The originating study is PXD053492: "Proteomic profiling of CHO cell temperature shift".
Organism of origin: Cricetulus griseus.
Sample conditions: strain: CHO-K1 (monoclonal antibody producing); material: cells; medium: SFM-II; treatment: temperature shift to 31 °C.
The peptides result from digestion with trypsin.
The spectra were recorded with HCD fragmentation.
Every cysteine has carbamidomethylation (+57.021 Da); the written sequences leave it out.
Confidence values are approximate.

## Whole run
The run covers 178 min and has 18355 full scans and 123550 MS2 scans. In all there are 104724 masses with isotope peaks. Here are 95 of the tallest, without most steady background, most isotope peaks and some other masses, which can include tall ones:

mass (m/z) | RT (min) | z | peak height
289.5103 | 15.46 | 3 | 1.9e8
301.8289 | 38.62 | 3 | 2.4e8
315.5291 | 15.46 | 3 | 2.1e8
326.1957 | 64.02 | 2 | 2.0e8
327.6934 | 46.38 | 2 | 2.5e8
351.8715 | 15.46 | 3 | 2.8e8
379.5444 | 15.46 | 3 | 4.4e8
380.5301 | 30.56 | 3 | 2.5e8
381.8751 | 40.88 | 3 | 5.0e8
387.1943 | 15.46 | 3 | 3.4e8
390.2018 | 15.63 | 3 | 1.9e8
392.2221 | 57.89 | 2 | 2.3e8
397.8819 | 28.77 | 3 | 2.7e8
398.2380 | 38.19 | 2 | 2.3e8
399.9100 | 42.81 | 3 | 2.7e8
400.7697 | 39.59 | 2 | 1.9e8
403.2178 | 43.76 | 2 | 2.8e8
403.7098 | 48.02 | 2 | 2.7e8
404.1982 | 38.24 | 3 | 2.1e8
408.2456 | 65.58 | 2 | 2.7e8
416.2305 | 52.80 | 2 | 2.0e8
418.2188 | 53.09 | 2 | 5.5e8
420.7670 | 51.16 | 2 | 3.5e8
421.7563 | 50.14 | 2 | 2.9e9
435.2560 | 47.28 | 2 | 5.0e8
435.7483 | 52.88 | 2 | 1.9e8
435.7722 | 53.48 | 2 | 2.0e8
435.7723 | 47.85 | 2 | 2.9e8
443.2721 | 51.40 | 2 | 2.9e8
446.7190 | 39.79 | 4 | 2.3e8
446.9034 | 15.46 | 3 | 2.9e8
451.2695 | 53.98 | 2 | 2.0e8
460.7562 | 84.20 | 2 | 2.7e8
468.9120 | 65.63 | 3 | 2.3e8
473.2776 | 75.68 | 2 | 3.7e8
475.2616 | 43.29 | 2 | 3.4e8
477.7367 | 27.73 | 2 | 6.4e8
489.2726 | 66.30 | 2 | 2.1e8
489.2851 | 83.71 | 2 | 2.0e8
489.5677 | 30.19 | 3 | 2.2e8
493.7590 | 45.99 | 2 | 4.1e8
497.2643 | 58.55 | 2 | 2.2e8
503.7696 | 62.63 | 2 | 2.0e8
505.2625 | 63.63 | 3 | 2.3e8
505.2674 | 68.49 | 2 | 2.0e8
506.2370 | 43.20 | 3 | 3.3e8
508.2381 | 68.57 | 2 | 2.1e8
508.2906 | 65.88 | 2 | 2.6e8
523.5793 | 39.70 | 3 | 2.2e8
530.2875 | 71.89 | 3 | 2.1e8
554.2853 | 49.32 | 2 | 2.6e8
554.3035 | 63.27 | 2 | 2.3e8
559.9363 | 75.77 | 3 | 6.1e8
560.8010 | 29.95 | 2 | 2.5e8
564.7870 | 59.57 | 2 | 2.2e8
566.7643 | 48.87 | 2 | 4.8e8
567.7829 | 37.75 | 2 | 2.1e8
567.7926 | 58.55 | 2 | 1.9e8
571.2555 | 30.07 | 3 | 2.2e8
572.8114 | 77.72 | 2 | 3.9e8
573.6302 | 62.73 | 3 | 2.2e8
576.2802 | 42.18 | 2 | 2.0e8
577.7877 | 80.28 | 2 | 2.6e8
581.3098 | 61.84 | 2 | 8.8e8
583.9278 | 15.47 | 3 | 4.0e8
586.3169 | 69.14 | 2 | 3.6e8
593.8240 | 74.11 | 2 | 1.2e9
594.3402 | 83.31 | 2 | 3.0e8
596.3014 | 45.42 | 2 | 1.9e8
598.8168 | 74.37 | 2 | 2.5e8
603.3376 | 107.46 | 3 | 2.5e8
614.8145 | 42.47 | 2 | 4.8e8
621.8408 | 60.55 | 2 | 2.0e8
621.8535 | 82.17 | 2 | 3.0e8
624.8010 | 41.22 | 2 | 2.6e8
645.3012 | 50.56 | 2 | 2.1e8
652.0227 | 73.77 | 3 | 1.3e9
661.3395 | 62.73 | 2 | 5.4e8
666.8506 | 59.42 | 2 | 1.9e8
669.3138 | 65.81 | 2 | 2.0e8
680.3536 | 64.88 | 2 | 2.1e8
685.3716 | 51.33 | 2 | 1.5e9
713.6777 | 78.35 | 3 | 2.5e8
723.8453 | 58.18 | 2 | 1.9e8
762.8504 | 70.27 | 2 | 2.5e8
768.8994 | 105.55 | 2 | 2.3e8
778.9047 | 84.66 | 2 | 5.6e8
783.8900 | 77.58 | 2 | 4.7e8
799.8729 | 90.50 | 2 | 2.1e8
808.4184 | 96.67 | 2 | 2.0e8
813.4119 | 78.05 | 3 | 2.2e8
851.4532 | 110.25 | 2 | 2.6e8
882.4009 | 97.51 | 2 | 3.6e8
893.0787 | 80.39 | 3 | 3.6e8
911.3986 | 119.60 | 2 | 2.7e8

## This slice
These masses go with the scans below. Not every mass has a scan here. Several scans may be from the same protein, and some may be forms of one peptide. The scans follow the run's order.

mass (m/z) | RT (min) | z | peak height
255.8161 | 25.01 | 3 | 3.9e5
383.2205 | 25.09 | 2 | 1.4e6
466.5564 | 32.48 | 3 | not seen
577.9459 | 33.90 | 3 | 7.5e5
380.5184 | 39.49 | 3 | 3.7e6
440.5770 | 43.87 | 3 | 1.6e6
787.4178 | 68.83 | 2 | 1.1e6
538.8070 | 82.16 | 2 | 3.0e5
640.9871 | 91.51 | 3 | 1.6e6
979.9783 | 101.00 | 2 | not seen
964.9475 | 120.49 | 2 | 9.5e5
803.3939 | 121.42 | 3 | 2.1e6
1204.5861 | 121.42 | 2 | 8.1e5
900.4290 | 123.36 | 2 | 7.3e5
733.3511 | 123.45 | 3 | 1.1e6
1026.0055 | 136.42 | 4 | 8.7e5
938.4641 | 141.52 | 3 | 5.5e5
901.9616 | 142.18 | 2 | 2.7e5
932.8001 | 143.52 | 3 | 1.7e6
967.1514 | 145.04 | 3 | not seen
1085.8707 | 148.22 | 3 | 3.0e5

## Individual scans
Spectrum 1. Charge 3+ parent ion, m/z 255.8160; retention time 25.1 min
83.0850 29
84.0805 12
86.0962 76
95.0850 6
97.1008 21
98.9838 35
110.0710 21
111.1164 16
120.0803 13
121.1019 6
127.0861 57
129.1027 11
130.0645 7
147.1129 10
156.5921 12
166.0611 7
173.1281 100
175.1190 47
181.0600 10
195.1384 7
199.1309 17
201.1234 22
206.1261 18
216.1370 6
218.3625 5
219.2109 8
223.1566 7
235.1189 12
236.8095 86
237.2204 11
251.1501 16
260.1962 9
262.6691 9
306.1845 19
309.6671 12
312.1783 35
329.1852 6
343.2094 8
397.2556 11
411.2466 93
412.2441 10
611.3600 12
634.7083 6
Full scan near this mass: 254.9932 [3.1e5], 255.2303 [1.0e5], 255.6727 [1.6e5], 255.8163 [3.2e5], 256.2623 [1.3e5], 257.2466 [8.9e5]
Match: GPSIVHR
Assignment confidence: 98%
Protein: Actin, cytoplasmic 1 (ACTB, P48975)
Fragment matches: 86.0962 (immonium L/I); 110.0710 (immonium H); 127.0861 (a2); 156.5921 (y2++); 173.1281 (int SI-CO); 175.1190 (y1); 201.1234 (int SI); 206.1261 (y3++); 236.8095 (y6+++); 262.6691 (y4++); 306.1845 (y5++); 312.1783 (y2); 411.2466 (y3); 611.3600 (y5)

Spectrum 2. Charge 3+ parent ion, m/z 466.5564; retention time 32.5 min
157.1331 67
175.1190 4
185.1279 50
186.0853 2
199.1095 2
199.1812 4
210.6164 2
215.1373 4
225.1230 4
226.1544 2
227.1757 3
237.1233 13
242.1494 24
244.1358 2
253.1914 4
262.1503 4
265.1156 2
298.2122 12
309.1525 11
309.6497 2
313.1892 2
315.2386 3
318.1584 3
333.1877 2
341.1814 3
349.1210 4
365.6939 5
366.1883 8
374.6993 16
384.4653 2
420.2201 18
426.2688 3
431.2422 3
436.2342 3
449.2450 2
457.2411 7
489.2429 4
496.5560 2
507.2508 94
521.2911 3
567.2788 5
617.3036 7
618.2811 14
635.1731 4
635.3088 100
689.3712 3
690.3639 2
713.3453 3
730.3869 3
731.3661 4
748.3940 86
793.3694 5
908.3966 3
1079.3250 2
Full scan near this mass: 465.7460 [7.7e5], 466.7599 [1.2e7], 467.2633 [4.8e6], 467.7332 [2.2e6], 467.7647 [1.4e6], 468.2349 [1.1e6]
Match: unassigned
Part of the spectrum fits: ALLQSSASR (2+, m/z 466.76): 175.1190 (y1); 185.1279 (b2); 262.1503 (y2); 298.2122 (b3); 333.1877 (y3); 420.2201 (y4); 426.2688 (b4); 507.2508 (y5); 635.3088 (y6); 748.3940 (y7)

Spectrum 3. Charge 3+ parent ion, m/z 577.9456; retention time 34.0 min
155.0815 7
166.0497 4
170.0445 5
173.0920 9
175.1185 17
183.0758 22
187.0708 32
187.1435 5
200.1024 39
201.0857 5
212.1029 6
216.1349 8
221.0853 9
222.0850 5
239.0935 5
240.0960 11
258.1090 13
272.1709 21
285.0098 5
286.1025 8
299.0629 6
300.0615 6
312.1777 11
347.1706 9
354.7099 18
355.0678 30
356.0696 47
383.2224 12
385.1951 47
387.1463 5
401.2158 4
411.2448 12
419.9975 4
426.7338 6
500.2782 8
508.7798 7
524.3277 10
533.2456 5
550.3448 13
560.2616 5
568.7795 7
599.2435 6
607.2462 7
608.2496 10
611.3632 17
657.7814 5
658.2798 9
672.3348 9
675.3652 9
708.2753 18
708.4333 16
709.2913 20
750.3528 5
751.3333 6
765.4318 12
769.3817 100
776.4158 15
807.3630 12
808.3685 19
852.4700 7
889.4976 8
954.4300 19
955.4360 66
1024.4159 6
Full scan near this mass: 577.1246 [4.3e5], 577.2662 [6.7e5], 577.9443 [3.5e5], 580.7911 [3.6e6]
Compared with scan 1, the neutral mass is about 966.39 Da heavier. Shared peaks include scan 1's y1, y2, y3 and y5.
Match: SKQEYDESGPSIVHR
Assignment confidence: 99%
Protein: Actin, cytoplasmic 1 (ACTB, P48975)
Fragment matches: 175.1185 (y1); 216.1349 (b2); 312.1777 (y2); 354.7099 (y6++); 383.2224 (y7++); 411.2448 (y3); 426.7338 (y8++); 524.3277 (y4); 611.3632 (y5); 750.3528 (y13-NH3++); 751.3333 (b6); 765.4318 (y7); 852.4700 (y8); 1024.4159 (b9)

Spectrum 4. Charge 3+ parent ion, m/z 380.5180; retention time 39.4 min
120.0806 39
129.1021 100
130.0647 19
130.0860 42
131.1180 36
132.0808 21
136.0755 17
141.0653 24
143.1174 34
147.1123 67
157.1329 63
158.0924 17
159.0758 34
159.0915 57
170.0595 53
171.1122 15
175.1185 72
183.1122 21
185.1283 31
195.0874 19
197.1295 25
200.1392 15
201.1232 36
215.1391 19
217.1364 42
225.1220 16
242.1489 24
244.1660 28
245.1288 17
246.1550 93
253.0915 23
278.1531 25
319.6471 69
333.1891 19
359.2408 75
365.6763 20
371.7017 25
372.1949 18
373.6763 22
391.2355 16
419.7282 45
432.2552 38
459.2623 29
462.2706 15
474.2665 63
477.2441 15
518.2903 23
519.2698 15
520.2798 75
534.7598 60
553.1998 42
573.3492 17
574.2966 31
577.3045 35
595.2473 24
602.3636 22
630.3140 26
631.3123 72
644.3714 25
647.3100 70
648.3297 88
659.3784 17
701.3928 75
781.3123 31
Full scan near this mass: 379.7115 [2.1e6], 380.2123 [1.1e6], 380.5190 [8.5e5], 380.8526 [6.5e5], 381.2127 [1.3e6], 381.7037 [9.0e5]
Match: ADDHGGLDLAR
Assignment confidence: 99%
Protein: Acyl-coenzyme A thioesterase 1 (LOC100772859, A0A8C2LJS3)
Fragment matches: 158.0924 (y1-NH3); 159.0758 (a2); 175.1185 (y1); 246.1550 (y2); 359.2408 (y3); 419.7282 (y8++); 474.2665 (y4); 477.2441 (y9++); 534.7598 (y10++); 553.1998 (b6); 644.3714 (y6); 701.3928 (y7); 781.3123 (b8)

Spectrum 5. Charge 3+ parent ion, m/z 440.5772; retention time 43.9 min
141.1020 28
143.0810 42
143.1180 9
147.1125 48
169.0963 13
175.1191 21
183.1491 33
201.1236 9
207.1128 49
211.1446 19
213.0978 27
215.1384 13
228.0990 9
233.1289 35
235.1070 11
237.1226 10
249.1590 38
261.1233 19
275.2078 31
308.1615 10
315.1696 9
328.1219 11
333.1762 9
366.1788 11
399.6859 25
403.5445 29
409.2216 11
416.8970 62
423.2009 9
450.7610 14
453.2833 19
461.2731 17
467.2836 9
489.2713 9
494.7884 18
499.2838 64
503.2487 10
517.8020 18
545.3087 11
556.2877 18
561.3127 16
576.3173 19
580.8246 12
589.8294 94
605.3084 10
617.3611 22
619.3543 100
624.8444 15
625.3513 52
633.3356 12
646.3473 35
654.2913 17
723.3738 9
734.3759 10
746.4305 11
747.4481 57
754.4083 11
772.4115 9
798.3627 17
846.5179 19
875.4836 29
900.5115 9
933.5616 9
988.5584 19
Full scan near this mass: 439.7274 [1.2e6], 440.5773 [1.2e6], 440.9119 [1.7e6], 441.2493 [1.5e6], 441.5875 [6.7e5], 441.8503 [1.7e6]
Match: APYLETEQLKK
Assignment confidence: 99%
Protein: CD166 antigen (Alcam, G3HRF8)
Fragment matches: 141.1020 (a2); 147.1125 (y1); 169.0963 (b2); 275.2078 (y2); 416.8970 (y10+++); 494.7884 (y8++); 576.3173 (y9++); 624.8444 (y10++); 746.4305 (y6); 875.4836 (y7); 988.5584 (y8)

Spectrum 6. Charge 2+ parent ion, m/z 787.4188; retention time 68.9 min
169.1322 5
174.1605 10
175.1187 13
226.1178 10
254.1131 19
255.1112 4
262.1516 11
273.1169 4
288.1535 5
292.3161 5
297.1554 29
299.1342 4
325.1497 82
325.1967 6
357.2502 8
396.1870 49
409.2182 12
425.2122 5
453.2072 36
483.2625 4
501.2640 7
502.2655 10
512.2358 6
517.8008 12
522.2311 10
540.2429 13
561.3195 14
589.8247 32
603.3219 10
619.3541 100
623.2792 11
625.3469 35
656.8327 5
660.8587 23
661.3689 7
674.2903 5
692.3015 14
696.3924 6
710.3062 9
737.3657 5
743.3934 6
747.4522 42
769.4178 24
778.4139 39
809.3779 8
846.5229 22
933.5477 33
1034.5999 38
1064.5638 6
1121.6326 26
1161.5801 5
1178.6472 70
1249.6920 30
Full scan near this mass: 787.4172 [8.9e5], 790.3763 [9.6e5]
Match: (pyro)-QAAAAGSTSVKPIFSR
Assignment confidence: 99%
Protein: NADH dehydrogenase [ubiquinone] 1 alpha subcomplex subunit 6 (Ndufa6, G3I0F4)
Fragment matches: 175.1187 (y1); 226.1178 (a3); 254.1131 (b3); 262.1516 (y2); 288.1535 (int TSV); 297.1554 (a4); 325.1497 (b4); 396.1870 (b5); 409.2182 (y3); 425.2122 (a6); 453.2072 (b6); 517.8008 (y9++); 522.2311 (b7-H2O); 540.2429 (b7); 561.3195 (y10++); 589.8247 (y11++); 619.3541 (y5); 623.2792 (b8-H2O); 625.3469 (y12++); 660.8587 (y13++); 696.3924 (y14++); 710.3062 (b9-H2O); 747.4522 (y6); 778.4139 (parent-H2O++); 809.3779 (b10-H2O); 846.5229 (y7); 933.5477 (y8); 1034.5999 (y9); 1121.6326 (y10); 1178.6472 (y11); 1249.6920 (y12)

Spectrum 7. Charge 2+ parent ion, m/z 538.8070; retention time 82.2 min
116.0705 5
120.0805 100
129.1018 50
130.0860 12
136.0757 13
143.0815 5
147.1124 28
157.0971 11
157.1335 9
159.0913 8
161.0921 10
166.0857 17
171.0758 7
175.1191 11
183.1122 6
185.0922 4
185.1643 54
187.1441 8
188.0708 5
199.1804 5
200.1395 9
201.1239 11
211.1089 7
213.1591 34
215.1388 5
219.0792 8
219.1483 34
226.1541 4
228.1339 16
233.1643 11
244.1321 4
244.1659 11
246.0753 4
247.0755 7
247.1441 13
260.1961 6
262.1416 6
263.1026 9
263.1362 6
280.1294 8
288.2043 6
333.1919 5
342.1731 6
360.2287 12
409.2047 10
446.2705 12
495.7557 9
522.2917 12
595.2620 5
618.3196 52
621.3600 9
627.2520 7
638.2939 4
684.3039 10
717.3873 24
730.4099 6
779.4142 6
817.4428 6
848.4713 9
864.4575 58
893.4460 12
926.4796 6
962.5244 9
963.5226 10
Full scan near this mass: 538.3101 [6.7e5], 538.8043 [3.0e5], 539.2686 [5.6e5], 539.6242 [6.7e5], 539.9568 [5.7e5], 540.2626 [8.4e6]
Match: LVFVGDTLGR
Assignment confidence: 99%
Protein: Embryonal Fyn-associated substrate (I79_013420, G3HRF3)
Fragment matches: 120.0805 (immonium F); 129.1018 (int VG-CO); 157.0971 (int VG); 175.1191 (y1); 185.1643 (a2); 187.1441 (int TL-CO); 213.1591 (b2); 215.1388 (int TL); 219.1483 (int VF-CO); 247.1441 (int VF); 360.2287 (b3); 446.2705 (y4); 618.3196 (y6); 717.3873 (y7); 864.4575 (y8); 963.5226 (y9)

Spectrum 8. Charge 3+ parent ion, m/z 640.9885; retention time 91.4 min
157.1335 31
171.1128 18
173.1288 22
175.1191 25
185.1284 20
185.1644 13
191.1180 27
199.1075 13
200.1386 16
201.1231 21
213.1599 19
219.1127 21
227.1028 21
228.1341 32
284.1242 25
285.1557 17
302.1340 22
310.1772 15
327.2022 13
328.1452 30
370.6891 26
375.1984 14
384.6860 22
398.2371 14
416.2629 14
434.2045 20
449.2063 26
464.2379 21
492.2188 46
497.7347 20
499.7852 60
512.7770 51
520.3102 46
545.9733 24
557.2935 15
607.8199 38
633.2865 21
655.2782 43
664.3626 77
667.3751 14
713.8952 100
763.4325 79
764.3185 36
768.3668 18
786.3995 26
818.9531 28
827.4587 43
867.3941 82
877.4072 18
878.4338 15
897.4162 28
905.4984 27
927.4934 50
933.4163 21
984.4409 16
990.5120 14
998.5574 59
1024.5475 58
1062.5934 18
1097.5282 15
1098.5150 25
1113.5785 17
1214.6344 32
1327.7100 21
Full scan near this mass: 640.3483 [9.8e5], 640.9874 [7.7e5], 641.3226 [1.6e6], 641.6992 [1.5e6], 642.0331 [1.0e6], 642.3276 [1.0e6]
Match: PEAGHYIEPPYFPLYK
Assignment confidence: 99%
Protein: Acyl-coenzyme A thioesterase 1 (LOC100772859, A0A8C2LJS3)
Fragment matches: 199.1075 (a2); 227.1028 (b2); 310.1772 (y2); 328.1452 (b6++); 384.6860 (b7++); 449.2063 (b8++); 492.2188 (b5); 497.7347 (b9++); 512.7770 (y8++); 520.3102 (y4); 655.2782 (b6); 667.3751 (y5); 768.3668 (b7); 897.4162 (b8); 927.4934 (y7); 1024.5475 (y8)

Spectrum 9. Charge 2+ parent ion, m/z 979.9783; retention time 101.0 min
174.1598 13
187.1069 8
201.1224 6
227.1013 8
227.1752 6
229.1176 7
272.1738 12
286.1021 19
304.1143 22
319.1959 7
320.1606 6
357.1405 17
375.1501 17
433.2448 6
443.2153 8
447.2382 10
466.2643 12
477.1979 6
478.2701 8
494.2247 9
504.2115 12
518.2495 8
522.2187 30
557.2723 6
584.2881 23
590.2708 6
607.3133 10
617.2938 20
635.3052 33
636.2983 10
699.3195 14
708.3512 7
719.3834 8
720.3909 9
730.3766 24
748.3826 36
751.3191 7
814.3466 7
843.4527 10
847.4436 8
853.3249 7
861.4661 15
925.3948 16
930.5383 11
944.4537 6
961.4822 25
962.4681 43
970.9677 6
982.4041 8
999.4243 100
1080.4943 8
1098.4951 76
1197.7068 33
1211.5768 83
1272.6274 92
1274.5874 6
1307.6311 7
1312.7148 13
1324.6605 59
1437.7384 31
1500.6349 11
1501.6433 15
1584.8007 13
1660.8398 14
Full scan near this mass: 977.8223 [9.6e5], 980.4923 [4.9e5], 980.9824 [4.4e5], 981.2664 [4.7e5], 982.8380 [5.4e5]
Match: SDTAFLLLVGQDDHNWK
Assignment confidence: 99%
Protein: Acyl-coenzyme A thioesterase 1 (LOC100772859, A0A8C2LJS3)
Fragment matches: 227.1752 (int LL); 286.1021 (b3-H2O); 304.1143 (b3); 320.1606 (int TAF); 357.1405 (b4-H2O); 375.1501 (b4); 433.2448 (int TAFL); 447.2382 (y3); 494.2247 (a5); 504.2115 (b5-H2O); 522.2187 (b5); 584.2881 (y4); 617.2938 (b6-H2O); 635.3052 (b6); 699.3195 (y5); 719.3834 (y12++); 720.3909 (a7); 730.3766 (b7-H2O); 748.3826 (b7); 814.3466 (y6); 843.4527 (b8-H2O); 861.4661 (b8); 925.3948 (y7-NH3); 970.9677 (parent-H2O++); 982.4041 (y8-NH3); 999.4243 (y8); 1080.4943 (y9-H2O); 1098.4951 (y9); 1211.5768 (y10); 1307.6311 (y11-NH3); 1324.6605 (y11); 1437.7384 (y12); 1584.8007 (y13)

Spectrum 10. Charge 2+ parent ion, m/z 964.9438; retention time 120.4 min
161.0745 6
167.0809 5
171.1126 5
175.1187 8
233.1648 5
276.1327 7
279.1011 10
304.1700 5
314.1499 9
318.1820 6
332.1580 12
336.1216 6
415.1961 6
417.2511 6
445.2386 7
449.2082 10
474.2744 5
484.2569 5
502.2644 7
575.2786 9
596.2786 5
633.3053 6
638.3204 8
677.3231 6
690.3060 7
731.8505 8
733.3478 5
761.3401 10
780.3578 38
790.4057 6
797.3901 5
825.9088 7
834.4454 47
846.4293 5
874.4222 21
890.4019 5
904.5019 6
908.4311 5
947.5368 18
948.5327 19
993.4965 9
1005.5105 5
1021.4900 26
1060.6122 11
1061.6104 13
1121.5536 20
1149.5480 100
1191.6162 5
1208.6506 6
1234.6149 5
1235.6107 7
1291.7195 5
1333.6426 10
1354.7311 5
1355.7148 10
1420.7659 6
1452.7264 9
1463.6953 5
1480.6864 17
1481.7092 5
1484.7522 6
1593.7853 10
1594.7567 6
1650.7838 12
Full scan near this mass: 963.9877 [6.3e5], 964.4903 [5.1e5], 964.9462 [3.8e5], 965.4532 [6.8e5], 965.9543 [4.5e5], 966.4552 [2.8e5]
Match: FRCPEALFQPSFLGME
Assignment confidence: 90%
Protein: Actin, cytoplasmic 1 (ACTB, P48975)
Fragment matches: 171.1126 (int LG); 276.1327 (int FQ); 279.1011 (y2); 314.1499 (int PSF-H2O); 318.1820 (int FLG); 332.1580 (int PSF); 336.1216 (y3); 449.2082 (y4); 502.2644 (int PSFLG); 575.2786 (b9++); 596.2786 (y5); 633.3053 (int PSFLGM); 690.3060 (b5); 731.8505 (b12-H2O++); 733.3478 (a6); 761.3401 (b6); 780.3578 (y7); 797.3901 (b13++); 825.9088 (b14++); 846.4293 (a7); 874.4222 (b7); 890.4019 (y8-H2O); 993.4965 (a8); 1021.4900 (b8); 1121.5536 (a9); 1149.5480 (b9); 1333.6426 (b11); 1480.6864 (b12); 1593.7853 (b13)

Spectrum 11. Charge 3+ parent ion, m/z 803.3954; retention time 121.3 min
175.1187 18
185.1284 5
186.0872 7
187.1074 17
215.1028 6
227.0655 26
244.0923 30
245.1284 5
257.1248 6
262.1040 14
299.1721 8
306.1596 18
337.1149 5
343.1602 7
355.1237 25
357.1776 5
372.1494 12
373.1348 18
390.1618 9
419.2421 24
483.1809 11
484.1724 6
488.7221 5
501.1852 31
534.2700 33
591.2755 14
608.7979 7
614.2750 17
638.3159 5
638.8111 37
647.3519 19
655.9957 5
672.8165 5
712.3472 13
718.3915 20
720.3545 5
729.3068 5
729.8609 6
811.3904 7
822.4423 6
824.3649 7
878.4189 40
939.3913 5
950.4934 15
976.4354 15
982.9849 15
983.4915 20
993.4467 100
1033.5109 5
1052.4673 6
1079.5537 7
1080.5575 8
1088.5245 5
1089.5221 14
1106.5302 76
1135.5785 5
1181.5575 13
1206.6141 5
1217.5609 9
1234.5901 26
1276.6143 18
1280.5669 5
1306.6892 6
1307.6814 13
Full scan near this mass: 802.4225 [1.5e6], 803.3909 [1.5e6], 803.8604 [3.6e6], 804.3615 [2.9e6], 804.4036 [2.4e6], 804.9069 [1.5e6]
Match: DVQTPFVVELEVLDGHEPDGGR
Assignment confidence: 90%
Protein: Acyl-coenzyme A thioesterase 1 (LOC100772859, A0A8C2LJS3)
Fragment matches: 175.1187 (y1); 187.1074 (a2); 215.1028 (b2); 343.1602 (b3); 811.3904 (y15++); 824.3649 (y8); 939.3913 (y9); 982.9849 (y18++); 983.4915 (y18++ 13C); 1033.5109 (y19++); 1052.4673 (y10); 1088.5245 (y20-H2O++); 1280.5669 (y12)
Probable co-eluting peptide: LREDDEAFLLANAGAALSQFEK (3+, m/z 803.40): 638.3159 (y5); 950.4934 (y9); 976.4354 (b8); 1089.5221 (b9); 1135.5785 (y11); 1206.6141 (y12)

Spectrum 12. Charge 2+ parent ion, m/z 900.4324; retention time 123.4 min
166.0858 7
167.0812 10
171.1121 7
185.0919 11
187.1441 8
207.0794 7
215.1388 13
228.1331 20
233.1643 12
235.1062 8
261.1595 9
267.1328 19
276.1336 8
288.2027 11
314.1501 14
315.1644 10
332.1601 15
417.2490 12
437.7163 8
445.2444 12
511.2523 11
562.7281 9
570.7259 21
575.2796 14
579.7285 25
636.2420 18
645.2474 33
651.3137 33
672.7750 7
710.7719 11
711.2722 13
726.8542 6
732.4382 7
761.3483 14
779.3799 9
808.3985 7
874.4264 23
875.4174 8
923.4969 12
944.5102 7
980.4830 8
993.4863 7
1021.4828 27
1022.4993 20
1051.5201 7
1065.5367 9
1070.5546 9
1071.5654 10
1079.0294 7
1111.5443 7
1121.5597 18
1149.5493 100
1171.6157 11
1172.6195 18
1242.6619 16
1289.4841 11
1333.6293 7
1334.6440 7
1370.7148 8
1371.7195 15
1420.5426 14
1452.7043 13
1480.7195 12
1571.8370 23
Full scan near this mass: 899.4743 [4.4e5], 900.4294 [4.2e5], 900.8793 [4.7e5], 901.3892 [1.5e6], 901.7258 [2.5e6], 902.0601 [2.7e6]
Compared with scan 10, the neutral mass is about 129.02 Da lighter. Shared peaks include that scan's b6, b7, b8, b9, b9++ and b11.
Match: FRCPEALFQPSFLGM
Assignment confidence: 99%
Protein: Actin, cytoplasmic 1 (ACTB, P48975)
Fragment matches: 207.0794 (y2); 314.1501 (int PSF-H2O); 332.1601 (int PSF); 437.7163 (b7++); 445.2444 (int PSFL); 511.2523 (b8++); 575.2796 (b9++); 651.3137 (y6); 761.3483 (b6); 779.3799 (y7); 874.4264 (b7); 1021.4828 (b8); 1022.4993 (y9-NH3); 1121.5597 (a9); 1149.5493 (b9); 1333.6293 (b11); 1334.6440 (b11 13C); 1452.7043 (a12); 1480.7195 (b12)

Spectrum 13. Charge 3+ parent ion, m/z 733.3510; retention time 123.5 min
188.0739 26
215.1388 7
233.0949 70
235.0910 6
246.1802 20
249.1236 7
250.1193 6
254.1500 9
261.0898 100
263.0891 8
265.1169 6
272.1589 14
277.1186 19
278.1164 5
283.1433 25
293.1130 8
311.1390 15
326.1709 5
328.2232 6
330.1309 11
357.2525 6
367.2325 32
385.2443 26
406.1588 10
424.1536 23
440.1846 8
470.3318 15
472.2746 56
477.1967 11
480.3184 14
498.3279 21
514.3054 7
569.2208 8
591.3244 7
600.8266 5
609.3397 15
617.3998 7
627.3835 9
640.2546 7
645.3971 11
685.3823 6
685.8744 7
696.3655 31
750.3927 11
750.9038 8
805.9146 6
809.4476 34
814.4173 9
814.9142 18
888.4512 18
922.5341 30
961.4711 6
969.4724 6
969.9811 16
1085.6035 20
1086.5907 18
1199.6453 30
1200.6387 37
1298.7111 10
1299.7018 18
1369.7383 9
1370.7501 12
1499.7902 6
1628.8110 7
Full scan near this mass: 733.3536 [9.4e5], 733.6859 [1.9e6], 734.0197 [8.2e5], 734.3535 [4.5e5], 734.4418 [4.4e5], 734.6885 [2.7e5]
Match: MEYFEEAVNYLLSHPEVK
Assignment confidence: 99%
Protein: Acyl-coenzyme A thioesterase 1 (LOC100772859, A0A8C2LJS3)
Fragment matches: 233.0949 (a2); 246.1802 (y2); 249.1236 (int FE-CO); 261.0898 (b2); 265.1169 (int EY-CO); 277.1186 (int FE); 283.1433 (int YF-CO); 293.1130 (int EY); 311.1390 (int YF); 326.1709 (int PEV); 330.1309 (int EEA); 406.1588 (int FEE); 424.1536 (b3); 472.2746 (y4); 477.1967 (int FEEA); 569.2208 (int EYFE); 591.3244 (y5-H2O); 609.3397 (y5); 685.3823 (y12++); 696.3655 (y6); 805.9146 (y14-NH3++); 809.4476 (y7); 814.4173 (y14++); 922.5341 (y8); 969.4724 (y16++); 1085.6035 (y9); 1199.6453 (y10); 1200.6387 (y10 13C); 1298.7111 (y11); 1369.7383 (y12); 1370.7501 (y12 13C)

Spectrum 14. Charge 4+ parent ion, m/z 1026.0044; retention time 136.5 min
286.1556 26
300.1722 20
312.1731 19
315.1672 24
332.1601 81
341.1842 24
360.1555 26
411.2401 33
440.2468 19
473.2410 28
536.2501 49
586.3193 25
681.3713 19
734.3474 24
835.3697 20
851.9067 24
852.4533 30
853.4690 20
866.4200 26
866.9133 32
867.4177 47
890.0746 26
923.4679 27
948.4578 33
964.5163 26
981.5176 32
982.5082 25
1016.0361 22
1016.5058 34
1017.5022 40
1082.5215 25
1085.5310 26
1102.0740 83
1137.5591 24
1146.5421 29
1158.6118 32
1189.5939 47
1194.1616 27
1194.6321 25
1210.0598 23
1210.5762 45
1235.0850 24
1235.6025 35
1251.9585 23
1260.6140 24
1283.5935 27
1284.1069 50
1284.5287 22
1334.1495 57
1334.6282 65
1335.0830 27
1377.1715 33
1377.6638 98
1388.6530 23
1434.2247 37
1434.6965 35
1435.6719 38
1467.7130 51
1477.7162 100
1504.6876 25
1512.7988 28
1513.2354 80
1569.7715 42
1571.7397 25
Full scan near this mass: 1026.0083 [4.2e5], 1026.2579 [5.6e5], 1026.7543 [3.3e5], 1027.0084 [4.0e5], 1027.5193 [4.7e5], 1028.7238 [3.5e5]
Compared with scan 3, this peptide measures about 2369.17 Da heavier. Shared peaks include that scan's y2, y3 and y8.
Match: YSVWIGGSILASLSTFQEMWISKQEYDESGPSIVHR
Assignment confidence: 90%
Protein: Actin, cytoplasmic 1 (ACTB, P48975)
Fragment matches: 312.1731 (y2); 315.1672 (int IGGS); 332.1601 (b3-H2O); 411.2401 (y3); 536.2501 (b4); 852.4533 (y8); 866.4200 (y15++); 981.5176 (y9); 1210.0598 (y20++); 1283.5935 (y21++); 1334.1495 (y22++); 1377.6638 (y23++); 1388.6530 (y12); 1477.7162 (y25++); 1504.6876 (y26-NH3++); 1513.2354 (y26++); 1569.7715 (y27++)

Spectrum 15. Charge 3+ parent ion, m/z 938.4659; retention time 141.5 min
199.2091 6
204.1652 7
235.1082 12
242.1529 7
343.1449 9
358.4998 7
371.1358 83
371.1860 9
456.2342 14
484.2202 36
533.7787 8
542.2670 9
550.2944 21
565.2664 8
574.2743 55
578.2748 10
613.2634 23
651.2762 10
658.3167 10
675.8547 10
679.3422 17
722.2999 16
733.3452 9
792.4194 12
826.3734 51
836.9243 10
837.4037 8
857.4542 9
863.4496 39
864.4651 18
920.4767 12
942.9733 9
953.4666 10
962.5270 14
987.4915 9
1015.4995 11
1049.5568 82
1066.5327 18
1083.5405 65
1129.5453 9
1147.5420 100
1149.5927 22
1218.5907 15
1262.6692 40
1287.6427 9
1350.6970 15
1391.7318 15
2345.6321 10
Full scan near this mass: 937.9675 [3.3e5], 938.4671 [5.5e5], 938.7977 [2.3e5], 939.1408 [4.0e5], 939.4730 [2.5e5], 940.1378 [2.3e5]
Match: YAETLFDILVAGGMLAPGGTLADDVM(ox)R selected as M+1
Assignment confidence: 90%
Protein: xanthine dehydrogenase (I79_014624, G3HUL2)
Fragment matches: 235.1082 (b2); 565.2664 (y11-H2O++); 574.2743 (y11++); 578.2748 (b5); 651.2762 (y5); 658.3167 (y6-CH4SO); 722.2999 (y6); 953.4666 (b8); 1066.5327 (b9); 1083.5405 (y11-CH4SO); 1129.5453 (y11-H2O); 1147.5420 (y11); 1218.5907 (y12); 1350.6970 (b13)

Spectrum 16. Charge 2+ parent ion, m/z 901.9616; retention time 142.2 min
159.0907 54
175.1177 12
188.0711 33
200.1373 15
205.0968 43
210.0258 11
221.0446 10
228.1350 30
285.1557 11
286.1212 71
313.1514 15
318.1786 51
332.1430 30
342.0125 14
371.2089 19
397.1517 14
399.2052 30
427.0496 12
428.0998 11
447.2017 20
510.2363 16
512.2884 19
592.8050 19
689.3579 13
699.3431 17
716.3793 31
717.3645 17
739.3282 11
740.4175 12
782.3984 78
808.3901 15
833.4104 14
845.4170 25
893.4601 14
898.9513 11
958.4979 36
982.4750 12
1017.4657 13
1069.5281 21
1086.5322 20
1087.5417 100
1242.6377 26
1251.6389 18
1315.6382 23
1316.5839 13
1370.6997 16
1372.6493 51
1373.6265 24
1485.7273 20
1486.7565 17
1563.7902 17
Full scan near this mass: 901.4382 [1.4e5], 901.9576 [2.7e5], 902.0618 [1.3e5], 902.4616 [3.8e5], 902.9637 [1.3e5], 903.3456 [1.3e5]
Match: APSLGGSFAGIEPMGLLW
Assignment confidence: 90%
Protein: a variant or close relative of Acyl-coenzyme A thioesterase 1 (LOC100772859, A0A8C2LJS3)
Fragment matches: 159.0907 (immonium W); 205.0968 (y1); 228.1350 (a3); 286.1212 (int PMG); 318.1786 (y2); 399.2052 (int PMGL); 512.2884 (int PMGLL); 689.3579 (a8); 699.3431 (b8-H2O); 716.3793 (y6); 717.3645 (b8); 845.4170 (b10); 893.4601 (parent-NH3++); 958.4979 (b11); 1069.5281 (b12-H2O); 1087.5417 (b12); 1315.6382 (b14); 1372.6493 (b15); 1485.7273 (b16)

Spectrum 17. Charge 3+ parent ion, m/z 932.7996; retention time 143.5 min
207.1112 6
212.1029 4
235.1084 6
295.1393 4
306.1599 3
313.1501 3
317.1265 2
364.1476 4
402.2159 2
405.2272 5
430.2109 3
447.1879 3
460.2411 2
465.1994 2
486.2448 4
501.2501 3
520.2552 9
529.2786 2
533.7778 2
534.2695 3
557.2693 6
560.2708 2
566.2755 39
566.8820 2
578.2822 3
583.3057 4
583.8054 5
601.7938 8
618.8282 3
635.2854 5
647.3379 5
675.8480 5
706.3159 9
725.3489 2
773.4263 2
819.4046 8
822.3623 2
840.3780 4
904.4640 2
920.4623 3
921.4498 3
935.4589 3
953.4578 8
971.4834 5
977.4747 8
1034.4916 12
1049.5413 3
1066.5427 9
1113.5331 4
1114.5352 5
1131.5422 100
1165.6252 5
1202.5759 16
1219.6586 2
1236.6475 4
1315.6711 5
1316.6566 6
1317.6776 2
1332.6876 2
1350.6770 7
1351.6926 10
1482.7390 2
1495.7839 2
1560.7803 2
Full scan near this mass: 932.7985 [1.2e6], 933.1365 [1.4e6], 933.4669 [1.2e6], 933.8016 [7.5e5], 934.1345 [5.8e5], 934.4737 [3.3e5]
Match: YAETLFDILVAGGMLAPGGTLADDVMR
Assignment confidence: 99%
Protein: xanthine dehydrogenase (I79_014624, G3HUL2)
Fragment matches: 207.1112 (a2); 212.1029 (int PGG); 235.1084 (b2); 306.1599 (y2); 313.1501 (int PGGT); 317.1265 (int AGGM); 364.1476 (b3); 405.2272 (y3); 447.1879 (b4-H2O); 465.1994 (b4); 520.2552 (y4); 557.2693 (y11-H2O++); 560.2708 (b5-H2O); 566.2755 (y11++); 578.2822 (b5); 601.7938 (y12++); 635.2854 (y5); 706.3159 (y6); 725.3489 (b6); 819.4046 (y7); 822.3623 (b7-H2O); 840.3780 (b7); 920.4623 (y8); 935.4589 (b8-H2O); 953.4578 (b8); 977.4747 (y9); 1034.4916 (y10); 1066.5427 (b9); 1113.5331 (y11-H2O); 1114.5352 (y11-NH3); 1131.5422 (y11); 1165.6252 (b10); 1202.5759 (y12); 1236.6475 (b11); 1315.6711 (y13); 1332.6876 (b13-H2O); 1350.6770 (b13)

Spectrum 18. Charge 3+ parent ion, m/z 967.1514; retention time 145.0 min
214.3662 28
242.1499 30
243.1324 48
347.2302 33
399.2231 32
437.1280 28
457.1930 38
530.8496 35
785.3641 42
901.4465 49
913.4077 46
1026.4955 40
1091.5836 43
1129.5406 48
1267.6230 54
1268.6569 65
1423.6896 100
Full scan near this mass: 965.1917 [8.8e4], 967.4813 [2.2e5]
Match: no peptide assigned

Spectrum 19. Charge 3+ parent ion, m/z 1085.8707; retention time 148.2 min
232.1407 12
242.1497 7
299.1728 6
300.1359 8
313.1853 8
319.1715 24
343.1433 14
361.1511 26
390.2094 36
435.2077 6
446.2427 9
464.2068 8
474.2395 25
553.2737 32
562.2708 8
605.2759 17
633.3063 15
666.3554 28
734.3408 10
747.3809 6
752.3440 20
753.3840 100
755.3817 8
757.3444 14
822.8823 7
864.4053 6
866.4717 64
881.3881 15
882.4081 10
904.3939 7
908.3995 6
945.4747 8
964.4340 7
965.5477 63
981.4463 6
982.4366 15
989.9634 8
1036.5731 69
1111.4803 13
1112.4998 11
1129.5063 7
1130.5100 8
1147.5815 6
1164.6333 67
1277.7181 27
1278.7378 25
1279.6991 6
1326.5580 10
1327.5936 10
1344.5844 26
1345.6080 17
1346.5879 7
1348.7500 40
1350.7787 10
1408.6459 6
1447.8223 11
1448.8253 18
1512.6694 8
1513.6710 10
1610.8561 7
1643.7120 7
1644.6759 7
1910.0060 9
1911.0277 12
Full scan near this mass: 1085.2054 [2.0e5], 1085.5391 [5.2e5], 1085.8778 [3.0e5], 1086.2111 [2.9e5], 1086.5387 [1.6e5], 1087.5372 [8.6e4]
Match: MTQIMFEAFNTP(ox)AM(ox)YVAIQAVLSLYASGR
Assignment confidence: 80%
Also possible: MTQIM(ox)FEAFNTPAM(ox)YVAIQAVLSLYASGR (5%)
Protein: a variant or close relative of Actin, cytoplasmic 1 (ACTB, P48975)
Fragment matches (top candidate): 232.1407 (y2); 242.1497 (int QI); 299.1728 (int QAV); 313.1853 (int AIQ); 319.1715 (y3); 343.1433 (b3-H2O); 361.1511 (b3); 390.2094 (y4); 446.2427 (a4); 474.2395 (b4); 553.2737 (y5); 605.2759 (b5); 666.3554 (y6); 734.3408 (b6-H2O); 752.3440 (b6); 753.3840 (y7); 866.4717 (y8); 881.3881 (b7); 965.5477 (y9); 1036.5731 (y10); 1164.6333 (y11); 1277.7181 (y12); 1348.7500 (y13); 1447.8223 (y14); 1448.8253 (y14 13C)

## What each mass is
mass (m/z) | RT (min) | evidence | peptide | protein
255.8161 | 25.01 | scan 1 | GPSIVHR | ACTB
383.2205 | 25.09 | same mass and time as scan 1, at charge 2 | GPSIVHR | ACTB
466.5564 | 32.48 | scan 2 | unknown | -
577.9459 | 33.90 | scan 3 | SKQEYDESGPSIVHR | ACTB
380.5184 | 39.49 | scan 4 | ADDHGGLDLAR | Acyl-coenzyme A thioesterase 1 (A0A8C2LJS3)
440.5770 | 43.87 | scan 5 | APYLETEQLKK | Alcam
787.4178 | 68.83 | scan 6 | (pyro)-QAAAAGSTSVKPIFSR | Ndufa6
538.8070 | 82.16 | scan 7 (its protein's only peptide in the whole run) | LVFVGDTLGR | Embryonal Fyn-associated substrate (G3HRF3) (rests on one peptide)
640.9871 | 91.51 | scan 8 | PEAGHYIEPPYFPLYK | Acyl-coenzyme A thioesterase 1 (A0A8C2LJS3)
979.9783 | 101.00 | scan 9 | SDTAFLLLVGQDDHNWK | Acyl-coenzyme A thioesterase 1 (A0A8C2LJS3)
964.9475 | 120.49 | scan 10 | FRCPEALFQPSFLGME | ACTB
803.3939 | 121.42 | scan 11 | DVQTPFVVELEVLDGHEPDGGR | Acyl-coenzyme A thioesterase 1 (A0A8C2LJS3)
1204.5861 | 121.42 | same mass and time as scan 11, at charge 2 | DVQTPFVVELEVLDGHEPDGGR | Acyl-coenzyme A thioesterase 1 (A0A8C2LJS3)
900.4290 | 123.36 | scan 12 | FRCPEALFQPSFLGM | ACTB
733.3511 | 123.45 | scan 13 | MEYFEEAVNYLLSHPEVK | Acyl-coenzyme A thioesterase 1 (A0A8C2LJS3)
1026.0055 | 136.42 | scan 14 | YSVWIGGSILASLSTFQEMWISKQEYDESGPSIVHR | ACTB
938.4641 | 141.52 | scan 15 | YAETLFDILVAGGMLAPGGTLADDVM(ox)R selected as M+1 | xanthine dehydrogenase (G3HUL2)
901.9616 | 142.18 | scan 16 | APSLGGSFAGIEPMGLLW | a variant or close relative of Acyl-coenzyme A thioesterase 1 (A0A8C2LJS3)
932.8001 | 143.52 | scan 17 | YAETLFDILVAGGMLAPGGTLADDVMR | xanthine dehydrogenase (G3HUL2)
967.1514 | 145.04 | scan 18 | unknown | -
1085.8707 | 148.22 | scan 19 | MTQIMFEAFNTP(ox)AM(ox)YVAIQAVLSLYASGR (site uncertain) | a variant or close relative of ACTB

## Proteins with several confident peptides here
- Scans 1, 3, 10, 12, 14 and 19: 6 peptides of Actin, cytoplasmic 1 (ACTB, P48975) or of its close relatives.
- Scans 4, 8, 9, 11, 13 and 16: 6 peptides of Acyl-coenzyme A thioesterase 1 (LOC100772859, A0A8C2LJS3) or of its close relatives.